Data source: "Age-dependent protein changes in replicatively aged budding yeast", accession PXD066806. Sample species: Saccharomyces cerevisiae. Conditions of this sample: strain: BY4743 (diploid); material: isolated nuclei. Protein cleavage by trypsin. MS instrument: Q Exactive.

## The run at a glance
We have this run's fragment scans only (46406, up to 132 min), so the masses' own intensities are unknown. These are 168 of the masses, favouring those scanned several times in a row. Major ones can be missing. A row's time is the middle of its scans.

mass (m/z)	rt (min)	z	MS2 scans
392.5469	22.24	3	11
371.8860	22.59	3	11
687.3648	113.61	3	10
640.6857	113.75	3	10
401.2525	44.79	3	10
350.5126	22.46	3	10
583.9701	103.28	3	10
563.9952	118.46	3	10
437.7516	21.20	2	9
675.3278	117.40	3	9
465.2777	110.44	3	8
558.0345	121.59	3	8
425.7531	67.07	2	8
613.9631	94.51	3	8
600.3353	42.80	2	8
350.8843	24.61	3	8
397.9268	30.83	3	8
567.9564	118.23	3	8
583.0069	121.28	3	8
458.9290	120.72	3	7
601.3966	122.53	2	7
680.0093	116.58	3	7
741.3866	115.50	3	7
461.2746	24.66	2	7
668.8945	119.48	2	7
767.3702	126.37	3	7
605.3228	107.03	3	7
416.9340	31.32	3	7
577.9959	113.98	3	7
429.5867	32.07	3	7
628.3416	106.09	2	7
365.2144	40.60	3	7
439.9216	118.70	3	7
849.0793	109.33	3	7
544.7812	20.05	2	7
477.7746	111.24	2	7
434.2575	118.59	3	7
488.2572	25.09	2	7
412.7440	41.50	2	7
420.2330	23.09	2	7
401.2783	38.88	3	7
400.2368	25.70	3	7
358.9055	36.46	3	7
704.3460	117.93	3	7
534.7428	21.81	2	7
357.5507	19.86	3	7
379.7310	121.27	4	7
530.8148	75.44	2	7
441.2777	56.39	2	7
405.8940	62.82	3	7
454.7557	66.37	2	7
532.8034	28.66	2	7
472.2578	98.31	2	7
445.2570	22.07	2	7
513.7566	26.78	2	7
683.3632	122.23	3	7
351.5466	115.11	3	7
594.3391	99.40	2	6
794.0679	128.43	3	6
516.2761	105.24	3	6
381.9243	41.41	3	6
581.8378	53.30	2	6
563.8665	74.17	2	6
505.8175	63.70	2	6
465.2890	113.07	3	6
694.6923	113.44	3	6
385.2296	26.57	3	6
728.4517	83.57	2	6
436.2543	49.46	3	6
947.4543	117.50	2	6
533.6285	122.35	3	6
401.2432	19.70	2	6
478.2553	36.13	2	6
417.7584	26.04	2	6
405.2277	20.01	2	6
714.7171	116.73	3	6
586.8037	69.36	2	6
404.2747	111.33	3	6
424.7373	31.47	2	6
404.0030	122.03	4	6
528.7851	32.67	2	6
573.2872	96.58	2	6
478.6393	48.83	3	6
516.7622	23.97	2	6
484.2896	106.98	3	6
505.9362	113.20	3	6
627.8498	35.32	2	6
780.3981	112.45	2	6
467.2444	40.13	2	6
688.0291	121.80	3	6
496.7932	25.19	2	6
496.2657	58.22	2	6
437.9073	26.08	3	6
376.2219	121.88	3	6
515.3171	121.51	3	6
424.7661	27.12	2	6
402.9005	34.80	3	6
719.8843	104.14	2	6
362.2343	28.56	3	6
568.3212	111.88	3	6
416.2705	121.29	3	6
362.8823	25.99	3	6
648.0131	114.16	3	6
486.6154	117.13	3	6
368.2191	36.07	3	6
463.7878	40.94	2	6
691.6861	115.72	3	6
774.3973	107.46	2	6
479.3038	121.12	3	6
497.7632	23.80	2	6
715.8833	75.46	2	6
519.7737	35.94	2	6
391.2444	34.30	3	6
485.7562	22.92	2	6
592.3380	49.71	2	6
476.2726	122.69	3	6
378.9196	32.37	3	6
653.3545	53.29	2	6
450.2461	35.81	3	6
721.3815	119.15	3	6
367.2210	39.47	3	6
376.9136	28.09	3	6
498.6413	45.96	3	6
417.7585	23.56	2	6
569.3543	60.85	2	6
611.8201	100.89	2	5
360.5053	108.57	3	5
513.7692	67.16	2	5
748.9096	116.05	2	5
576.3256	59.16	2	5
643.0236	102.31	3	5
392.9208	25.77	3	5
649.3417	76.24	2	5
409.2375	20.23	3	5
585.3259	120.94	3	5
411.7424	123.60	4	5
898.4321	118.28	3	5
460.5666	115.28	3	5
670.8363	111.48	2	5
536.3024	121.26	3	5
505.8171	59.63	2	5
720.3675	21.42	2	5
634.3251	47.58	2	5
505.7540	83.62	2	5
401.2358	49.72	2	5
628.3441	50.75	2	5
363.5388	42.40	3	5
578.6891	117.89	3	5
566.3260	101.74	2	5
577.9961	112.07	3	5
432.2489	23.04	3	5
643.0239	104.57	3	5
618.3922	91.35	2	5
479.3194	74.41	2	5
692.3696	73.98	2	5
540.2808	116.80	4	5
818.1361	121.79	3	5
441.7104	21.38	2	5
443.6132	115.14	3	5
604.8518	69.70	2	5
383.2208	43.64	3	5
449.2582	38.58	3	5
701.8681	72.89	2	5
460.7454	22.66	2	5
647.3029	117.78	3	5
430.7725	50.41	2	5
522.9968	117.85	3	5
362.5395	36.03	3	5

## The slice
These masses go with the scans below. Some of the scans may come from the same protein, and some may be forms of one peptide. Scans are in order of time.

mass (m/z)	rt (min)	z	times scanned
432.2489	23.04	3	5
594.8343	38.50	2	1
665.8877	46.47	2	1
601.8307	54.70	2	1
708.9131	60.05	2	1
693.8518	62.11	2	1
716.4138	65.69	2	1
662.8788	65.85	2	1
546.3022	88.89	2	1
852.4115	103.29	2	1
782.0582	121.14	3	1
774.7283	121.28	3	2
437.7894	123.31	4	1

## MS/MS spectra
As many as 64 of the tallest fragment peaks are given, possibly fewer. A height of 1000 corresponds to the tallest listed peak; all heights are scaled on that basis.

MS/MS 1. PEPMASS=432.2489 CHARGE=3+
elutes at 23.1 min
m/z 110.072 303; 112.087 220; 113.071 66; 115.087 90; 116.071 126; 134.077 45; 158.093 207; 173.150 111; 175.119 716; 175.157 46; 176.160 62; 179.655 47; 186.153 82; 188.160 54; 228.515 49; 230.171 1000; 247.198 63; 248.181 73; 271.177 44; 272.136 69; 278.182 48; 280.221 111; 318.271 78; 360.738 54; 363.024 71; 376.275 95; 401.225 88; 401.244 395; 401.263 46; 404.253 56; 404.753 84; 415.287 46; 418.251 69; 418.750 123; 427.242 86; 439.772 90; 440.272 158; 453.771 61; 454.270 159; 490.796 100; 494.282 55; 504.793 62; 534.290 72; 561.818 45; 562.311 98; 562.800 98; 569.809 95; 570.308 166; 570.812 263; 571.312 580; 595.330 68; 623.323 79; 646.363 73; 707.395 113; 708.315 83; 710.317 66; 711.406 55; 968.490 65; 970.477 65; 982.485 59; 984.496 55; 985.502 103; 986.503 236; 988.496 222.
ID: unassigned

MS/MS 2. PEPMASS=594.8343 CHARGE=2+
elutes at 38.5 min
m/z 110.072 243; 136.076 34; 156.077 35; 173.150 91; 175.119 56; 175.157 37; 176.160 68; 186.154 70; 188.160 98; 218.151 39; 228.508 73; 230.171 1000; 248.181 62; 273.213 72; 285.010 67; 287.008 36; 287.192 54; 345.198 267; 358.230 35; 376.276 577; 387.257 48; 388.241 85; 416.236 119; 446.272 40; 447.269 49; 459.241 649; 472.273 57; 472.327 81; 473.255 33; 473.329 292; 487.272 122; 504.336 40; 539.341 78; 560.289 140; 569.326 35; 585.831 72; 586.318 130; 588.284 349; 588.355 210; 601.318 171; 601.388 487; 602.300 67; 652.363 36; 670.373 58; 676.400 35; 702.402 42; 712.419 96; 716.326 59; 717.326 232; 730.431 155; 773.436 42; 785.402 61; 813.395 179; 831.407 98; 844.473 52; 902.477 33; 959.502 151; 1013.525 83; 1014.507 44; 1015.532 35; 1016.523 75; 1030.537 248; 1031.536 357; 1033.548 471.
ID: (tmt)-GGDEPQK(tmt) (high)
Peak assignments: 230.17: cleaved tag; 287.19: b1; 376.28: y1; 459.24: b3; 504.34: y2; 560.29: a4; 585.83: p-H2O++; 586.32: p-NH3++; 588.28: b4; 601.39: y3; 712.42: y4-H2O; 730.43: y4; 785.40: a6; 813.40: b6; 902.48: y6

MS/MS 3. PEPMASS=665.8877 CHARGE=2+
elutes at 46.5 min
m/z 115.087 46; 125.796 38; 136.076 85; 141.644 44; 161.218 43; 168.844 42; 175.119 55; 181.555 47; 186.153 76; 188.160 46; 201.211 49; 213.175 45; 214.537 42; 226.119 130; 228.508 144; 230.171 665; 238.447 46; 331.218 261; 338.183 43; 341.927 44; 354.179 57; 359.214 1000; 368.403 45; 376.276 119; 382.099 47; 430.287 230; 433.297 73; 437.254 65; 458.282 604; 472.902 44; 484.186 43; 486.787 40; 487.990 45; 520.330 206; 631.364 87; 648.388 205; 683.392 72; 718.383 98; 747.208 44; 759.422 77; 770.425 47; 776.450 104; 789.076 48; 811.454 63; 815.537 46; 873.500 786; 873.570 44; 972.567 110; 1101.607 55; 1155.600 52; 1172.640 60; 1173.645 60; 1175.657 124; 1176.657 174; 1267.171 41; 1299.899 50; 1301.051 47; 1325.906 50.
ID: (tmt)-EVPQQSGK(tmt) (high)
Peak assignments: 226.12: PQ internal; 230.17: cleaved tag; 331.22: a1; 354.18: PQQ internal; 359.21: b1; 376.28: y1; 430.29: a2; 433.30: y2; 437.25: y6++; 458.28: b2; 486.79: y7++; 520.33: y3; 631.36: y4-NH3; 648.39: y4; 683.39: b4; 759.42: y5-NH3; 776.45: y5; 811.45: b5; 873.50: y6; 972.57: y7

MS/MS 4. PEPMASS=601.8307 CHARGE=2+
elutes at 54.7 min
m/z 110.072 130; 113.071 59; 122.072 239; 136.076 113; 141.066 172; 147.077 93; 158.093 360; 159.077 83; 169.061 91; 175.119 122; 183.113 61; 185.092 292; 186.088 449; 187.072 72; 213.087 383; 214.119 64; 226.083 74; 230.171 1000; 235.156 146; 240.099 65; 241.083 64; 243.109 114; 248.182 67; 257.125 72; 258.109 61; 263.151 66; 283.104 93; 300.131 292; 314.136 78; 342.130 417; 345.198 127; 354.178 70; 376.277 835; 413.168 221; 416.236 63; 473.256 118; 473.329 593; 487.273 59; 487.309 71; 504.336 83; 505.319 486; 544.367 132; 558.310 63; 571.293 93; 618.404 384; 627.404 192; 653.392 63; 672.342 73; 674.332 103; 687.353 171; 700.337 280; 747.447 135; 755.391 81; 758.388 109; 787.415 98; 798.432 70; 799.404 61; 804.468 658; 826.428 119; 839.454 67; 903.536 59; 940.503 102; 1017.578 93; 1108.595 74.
ID: NAGGVGELEK(tmt) (high)
Peak assignments: 158.09: a2; 169.06: b2-NH3; 186.09: b2; 214.12: GGV internal; 226.08: b3-NH3; 230.17: cleaved tag; 243.11: b3; 283.10: b4-NH3; 300.13: b4; 376.28: y1; 487.31: y2-H2O; 505.32: y2; 618.40: y3; 747.45: y4; 804.47: y5; 903.54: y6; 1017.58: y8

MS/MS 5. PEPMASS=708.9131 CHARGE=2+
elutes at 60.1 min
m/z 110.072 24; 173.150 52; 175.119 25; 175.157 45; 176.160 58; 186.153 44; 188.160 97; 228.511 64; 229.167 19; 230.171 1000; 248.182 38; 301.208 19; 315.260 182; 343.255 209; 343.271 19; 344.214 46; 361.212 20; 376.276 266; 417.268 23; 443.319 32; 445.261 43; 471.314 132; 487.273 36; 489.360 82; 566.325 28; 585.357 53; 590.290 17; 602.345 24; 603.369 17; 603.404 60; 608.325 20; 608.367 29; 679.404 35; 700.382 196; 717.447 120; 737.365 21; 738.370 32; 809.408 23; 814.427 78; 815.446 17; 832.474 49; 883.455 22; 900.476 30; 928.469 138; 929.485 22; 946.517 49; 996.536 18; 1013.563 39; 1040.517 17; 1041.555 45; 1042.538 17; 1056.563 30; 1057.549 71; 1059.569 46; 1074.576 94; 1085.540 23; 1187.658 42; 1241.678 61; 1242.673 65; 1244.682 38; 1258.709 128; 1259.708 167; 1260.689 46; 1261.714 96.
ID: (tmt)-IQNDNNLK(tmt) (high)
Peak assignments: 230.17: cleaved tag; 315.26: a1; 343.26: b1; 376.28: y1; 443.32: a2; 471.31: b2; 489.36: y2; 585.36: b3; 603.40: y3; 700.38: b4; 717.45: y4; 814.43: b5; 815.45: y5-NH3; 832.47: y5; 900.48: a6; 928.47: b6; 929.49: y6-NH3; 946.52: y6; 1013.56: a7; 1041.56: b7; 1056.56: y7-H2O; 1057.55: y7-NH3; 1074.58: y7

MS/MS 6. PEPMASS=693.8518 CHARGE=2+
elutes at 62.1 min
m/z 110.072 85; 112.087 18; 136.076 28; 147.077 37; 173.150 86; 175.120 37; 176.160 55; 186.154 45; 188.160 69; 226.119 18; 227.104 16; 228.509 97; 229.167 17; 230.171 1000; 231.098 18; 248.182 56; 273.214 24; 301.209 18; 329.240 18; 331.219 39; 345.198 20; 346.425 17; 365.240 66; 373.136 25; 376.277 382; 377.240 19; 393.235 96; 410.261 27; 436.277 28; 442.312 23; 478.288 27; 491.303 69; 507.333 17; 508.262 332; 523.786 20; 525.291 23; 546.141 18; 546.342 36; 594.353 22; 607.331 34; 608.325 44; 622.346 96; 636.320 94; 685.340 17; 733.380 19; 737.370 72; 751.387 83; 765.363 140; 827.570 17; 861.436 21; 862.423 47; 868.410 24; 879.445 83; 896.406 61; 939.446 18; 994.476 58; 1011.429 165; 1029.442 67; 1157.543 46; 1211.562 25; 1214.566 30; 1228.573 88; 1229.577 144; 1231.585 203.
ID: (tmt)-YDQEMDK(tmt) (high)
Peak assignments: 136.08: imm(Y); 230.17: cleaved tag; 365.24: a1; 373.14: DQE internal; 376.28: y1; 393.24: b1; 491.30: y2; 508.26: b2; 608.33: a3; 622.35: y3; 636.32: b3; 685.34: p-NH3++; 733.38: y4-H2O; 737.37: a4; 751.39: y4; 765.36: b4; 861.44: y5-H2O; 862.42: y5-NH3; 868.41: a5; 879.45: y5; 896.41: b5; 994.48: y6; 1011.43: b6

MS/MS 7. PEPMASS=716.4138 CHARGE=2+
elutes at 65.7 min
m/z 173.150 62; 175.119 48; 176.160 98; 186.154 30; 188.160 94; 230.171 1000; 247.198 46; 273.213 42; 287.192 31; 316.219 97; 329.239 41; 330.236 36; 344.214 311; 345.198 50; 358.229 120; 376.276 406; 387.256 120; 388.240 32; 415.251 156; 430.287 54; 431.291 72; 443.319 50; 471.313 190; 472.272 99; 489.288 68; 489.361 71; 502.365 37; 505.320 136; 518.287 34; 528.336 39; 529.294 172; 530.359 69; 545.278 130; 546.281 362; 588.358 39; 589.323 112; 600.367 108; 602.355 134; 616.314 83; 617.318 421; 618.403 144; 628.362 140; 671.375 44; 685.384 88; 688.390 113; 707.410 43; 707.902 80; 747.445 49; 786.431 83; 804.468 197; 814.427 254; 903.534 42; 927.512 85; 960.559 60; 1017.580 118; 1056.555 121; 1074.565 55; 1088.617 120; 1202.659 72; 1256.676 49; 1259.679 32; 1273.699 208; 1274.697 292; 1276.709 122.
Compared with scan 4, the neutral mass is about 229.17 Da heavier. Recurring here: that scan's y1, y2, y3, y4, y5, y6 and y8. Shifted by that mass: that scan's b2 to 415.25, b3 to 472.27, b4 to 529.29.
ID: (tmt)-NAGGVGELEK(tmt) (high)
Peak assignments: 230.17: cleaved tag; 316.22: a1; 344.21: b1; 376.28: y1; 387.26: a2; 415.25: b2; 472.27: b3; 505.32: y2; 529.29: b4; 600.37: a5; 618.40: y3; 628.36: b5; 685.38: b6; 707.41: p-H2O++; 707.90: p-NH3++; 747.45: y4; 786.43: a7; 804.47: y5; 814.43: b7; 903.53: y6; 927.51: b8; 960.56: y7; 1017.58: y8; 1056.56: b9; 1088.62: y9

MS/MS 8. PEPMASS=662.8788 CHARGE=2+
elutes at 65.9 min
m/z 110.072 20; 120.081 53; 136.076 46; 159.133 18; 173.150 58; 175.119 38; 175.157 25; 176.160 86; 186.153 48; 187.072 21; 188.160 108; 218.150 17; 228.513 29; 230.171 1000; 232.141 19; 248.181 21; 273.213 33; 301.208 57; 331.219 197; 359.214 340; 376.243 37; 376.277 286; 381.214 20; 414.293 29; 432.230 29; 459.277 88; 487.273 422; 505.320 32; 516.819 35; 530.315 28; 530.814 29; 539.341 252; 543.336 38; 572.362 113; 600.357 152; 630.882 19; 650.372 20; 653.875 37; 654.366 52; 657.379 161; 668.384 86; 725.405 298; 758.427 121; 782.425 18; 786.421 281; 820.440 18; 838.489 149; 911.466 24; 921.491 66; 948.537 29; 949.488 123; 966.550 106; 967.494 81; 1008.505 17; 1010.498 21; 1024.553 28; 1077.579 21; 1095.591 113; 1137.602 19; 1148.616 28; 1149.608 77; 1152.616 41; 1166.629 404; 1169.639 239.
ID: (tmt)-ALENYEK(tmt) (fairly high)
Peak assignments: 136.08: imm(Y); 230.17: cleaved tag; 273.21: a1; 301.21: b1; 376.28: y1; 414.29: b2; 505.32: y2; 543.34: b3; 650.37: y3-H2O; 653.88: p-H2O++; 654.37: p-NH3++; 657.38: b4; 668.38: y3; 782.43: y4; 820.44: b5; 911.47: y5; 921.49: a6; 949.49: b6; 1024.55: y6

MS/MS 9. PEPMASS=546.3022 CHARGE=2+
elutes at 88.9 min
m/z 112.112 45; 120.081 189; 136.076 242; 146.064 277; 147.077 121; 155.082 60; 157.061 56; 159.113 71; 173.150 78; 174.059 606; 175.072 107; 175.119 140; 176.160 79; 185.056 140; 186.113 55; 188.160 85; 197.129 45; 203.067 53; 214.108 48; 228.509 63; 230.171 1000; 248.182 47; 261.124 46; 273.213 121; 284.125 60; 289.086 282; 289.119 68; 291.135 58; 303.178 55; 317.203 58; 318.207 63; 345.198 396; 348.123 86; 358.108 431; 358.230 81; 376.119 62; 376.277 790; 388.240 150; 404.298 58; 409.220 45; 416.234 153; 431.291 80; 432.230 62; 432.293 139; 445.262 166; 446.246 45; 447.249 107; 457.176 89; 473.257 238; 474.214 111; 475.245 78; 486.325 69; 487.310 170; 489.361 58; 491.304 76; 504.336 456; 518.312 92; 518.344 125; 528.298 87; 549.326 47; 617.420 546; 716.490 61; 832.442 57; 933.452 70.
ID: (ac)-MDSVIQK(tmt) (high)
Peak assignments: 146.06: a1; 174.06: b1; 230.17: cleaved tag; 289.09: b2; 348.12: a3; 358.11: b3-H2O; 376.12: b3; 376.28: y1; 457.18: b4-H2O; 486.33: y2-H2O; 487.31: y2-NH3; 504.34: y2; 617.42: y3; 716.49: y4

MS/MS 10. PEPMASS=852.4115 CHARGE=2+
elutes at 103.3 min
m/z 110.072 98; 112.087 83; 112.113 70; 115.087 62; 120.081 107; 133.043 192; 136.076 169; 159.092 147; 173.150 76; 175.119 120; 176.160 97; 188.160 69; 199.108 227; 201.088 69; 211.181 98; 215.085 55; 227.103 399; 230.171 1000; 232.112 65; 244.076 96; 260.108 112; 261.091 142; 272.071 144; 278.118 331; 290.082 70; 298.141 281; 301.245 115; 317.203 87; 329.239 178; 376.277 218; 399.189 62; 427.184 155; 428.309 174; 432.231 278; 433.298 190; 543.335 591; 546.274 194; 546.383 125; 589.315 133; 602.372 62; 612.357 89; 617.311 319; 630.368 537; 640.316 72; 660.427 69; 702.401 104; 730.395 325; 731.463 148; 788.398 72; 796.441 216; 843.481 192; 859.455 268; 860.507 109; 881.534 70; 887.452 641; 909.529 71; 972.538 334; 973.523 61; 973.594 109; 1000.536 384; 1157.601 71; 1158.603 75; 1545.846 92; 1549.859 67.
ID: (tmt)-VVDSPC(cam)LPEAEC(cam)V (high)
Peak assignments: 133.04: imm(C(cam)); 230.17: cleaved tag; 260.11: y2-H2O; 278.12: y2; 298.14: PEA internal; 301.25: a1; 329.24: b1; 399.19: VDSP internal; 427.18: PEAE internal; 428.31: b2; 543.34: b3; 602.37: a4; 612.36: b4-H2O; 630.37: b4; 859.46: a6; 887.45: b6; 972.54: a7; 1000.54: b7

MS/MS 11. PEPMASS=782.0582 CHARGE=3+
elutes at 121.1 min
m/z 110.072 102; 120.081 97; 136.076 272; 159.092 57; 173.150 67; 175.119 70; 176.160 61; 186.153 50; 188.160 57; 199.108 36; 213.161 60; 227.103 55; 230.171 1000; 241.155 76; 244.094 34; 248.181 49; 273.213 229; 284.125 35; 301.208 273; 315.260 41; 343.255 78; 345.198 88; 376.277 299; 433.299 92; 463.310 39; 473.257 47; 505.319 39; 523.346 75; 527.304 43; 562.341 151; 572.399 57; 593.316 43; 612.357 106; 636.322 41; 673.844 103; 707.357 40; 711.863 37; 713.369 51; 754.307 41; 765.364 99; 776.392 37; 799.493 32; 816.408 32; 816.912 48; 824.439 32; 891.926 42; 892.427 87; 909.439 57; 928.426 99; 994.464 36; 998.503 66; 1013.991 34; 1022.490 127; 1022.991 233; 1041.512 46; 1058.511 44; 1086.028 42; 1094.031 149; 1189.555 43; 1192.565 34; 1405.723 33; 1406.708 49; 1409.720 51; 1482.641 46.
ID: unidentified

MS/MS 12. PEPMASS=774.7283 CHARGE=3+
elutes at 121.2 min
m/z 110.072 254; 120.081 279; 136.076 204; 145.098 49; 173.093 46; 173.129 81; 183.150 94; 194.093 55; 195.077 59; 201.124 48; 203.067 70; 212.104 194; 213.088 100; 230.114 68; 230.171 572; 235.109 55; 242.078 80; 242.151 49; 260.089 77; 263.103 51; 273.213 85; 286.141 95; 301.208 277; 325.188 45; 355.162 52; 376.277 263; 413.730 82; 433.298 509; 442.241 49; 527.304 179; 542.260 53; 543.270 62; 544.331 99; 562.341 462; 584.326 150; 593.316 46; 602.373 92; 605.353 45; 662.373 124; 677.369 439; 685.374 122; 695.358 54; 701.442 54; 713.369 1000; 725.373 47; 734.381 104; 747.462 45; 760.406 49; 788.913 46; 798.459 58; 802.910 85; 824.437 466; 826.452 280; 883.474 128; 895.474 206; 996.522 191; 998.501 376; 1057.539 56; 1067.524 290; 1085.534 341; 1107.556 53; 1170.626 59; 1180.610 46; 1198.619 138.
ID: (tmt)-APEGELGDSLQTAFDEGK(tmt) (high)
Peak assignments: 120.08: imm(F); 145.10: TA-CO internal; 173.09: TA internal; 173.13: SL-CO internal; 201.12: SL internal; 203.07: DS internal; 212.10: QT-H2O internal; 230.11: QT internal; 230.17: cleaved tag; 235.11: FD-CO internal; 242.08: GDS-H2O internal; 242.15: LQ internal; 260.09: GDS internal; 263.10: FD internal; 273.21: a1; 286.14: LGD internal; 301.21: b1; 376.28: y1; 433.30: y2; 527.30: b3; 544.33: y3-H2O; 562.34: y3; 584.33: b4; 677.37: y4; 685.37: a5; 695.36: b5-H2O; 713.37: b5; 798.46: a6; 824.44: y5; 826.45: b6; 883.47: b7; 895.47: y6; 996.52: y7; 998.50: b8; 1057.54: a9; 1067.52: b9-H2O; 1085.53: b9; 1107.56: y8-NH3; 1170.63: a10; 1180.61: b10-H2O; 1198.62: b10

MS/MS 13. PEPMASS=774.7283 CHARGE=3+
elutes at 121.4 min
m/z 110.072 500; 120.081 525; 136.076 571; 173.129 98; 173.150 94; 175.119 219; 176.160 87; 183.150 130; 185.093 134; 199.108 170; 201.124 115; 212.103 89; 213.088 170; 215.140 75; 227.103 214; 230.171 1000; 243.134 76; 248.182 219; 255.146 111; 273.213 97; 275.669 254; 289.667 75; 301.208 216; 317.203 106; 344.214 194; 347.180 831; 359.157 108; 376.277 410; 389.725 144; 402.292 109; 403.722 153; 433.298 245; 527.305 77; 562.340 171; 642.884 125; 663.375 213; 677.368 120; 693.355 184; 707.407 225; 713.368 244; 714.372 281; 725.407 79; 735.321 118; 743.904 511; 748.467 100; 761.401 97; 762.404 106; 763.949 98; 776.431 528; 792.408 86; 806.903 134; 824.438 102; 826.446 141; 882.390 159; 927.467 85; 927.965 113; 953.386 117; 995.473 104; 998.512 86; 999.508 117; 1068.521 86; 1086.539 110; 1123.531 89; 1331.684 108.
Same precursor as scan 12 and at about the same time. Shared peaks include scan 12's b3, b5, b6, y1, y2, y3, y4 and y5.
ID: (tmt)-APEGELGDSLQTAFDEGK(tmt) (high)
Peak assignments: 120.08: imm(F); 230.17: cleaved tag; 273.21: a1; 301.21: b1; 376.28: y1; 433.30: y2; 527.31: b3; 562.34: y3; 677.37: y4; 713.37: b5; 824.44: y5; 826.45: b6

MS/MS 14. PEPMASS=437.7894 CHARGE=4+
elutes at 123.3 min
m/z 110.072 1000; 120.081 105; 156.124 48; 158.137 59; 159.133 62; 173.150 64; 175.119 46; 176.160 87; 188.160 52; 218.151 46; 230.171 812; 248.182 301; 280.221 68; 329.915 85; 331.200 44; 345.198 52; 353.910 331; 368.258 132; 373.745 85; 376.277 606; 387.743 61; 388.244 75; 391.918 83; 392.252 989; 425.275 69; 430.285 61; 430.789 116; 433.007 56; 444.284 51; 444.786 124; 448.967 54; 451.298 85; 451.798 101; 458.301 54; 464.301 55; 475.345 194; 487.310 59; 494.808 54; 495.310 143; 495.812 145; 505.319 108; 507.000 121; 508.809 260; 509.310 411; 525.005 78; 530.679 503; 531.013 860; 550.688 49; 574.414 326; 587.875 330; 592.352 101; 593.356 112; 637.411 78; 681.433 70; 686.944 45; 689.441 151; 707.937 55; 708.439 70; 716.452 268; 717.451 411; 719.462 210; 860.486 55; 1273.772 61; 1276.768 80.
ID: (tmt)-K(tmt)K(tmt)DDVVK(tmt) (fairly high)
Peak assignments: 230.17: cleaved tag; 353.91: b3+++; 376.28: y1; 392.25: b4+++; 425.28: b5+++; 458.30: b6+++; 475.35: y2; 574.41: y3; 587.88: b4++; 637.41: b5++; 686.94: b6++; 689.44: y4

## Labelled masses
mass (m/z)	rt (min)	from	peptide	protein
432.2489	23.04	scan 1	no label	-
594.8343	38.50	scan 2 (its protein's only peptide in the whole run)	(tmt)-GGDEPQK(tmt)	RRP9 (rests on one peptide)
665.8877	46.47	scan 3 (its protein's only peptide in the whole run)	(tmt)-EVPQQSGK(tmt)	DPB4 (rests on one peptide)
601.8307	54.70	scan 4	NAGGVGELEK(tmt)	VMA10
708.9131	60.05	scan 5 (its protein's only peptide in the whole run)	(tmt)-IQNDNNLK(tmt)	RPN5 (rests on one peptide)
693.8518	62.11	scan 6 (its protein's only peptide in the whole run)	(tmt)-YDQEMDK(tmt)	KTR4 (rests on one peptide)
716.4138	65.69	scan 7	(tmt)-NAGGVGELEK(tmt)	VMA10
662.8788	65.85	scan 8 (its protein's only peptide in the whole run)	(tmt)-ALENYEK(tmt)	RSA4 (rests on one peptide)
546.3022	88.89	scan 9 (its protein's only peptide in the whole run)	(ac)-MDSVIQK(tmt)	NOP8 (rests on one peptide)
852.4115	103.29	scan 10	(tmt)-VVDSPC(cam)LPEAEC(cam)V	RAD51
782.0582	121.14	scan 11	no label	-
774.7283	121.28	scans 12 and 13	(tmt)-APEGELGDSLQTAFDEGK(tmt)	HYP2
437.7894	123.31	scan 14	(tmt)-K(tmt)K(tmt)DDVVK(tmt)	VMA10

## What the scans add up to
- Scans 4, 7 and 14: 2 peptides of V-type proton ATPase subunit G (VMA10, P48836). These scans cover residues 61-70 and 90-96 of its 114 residues.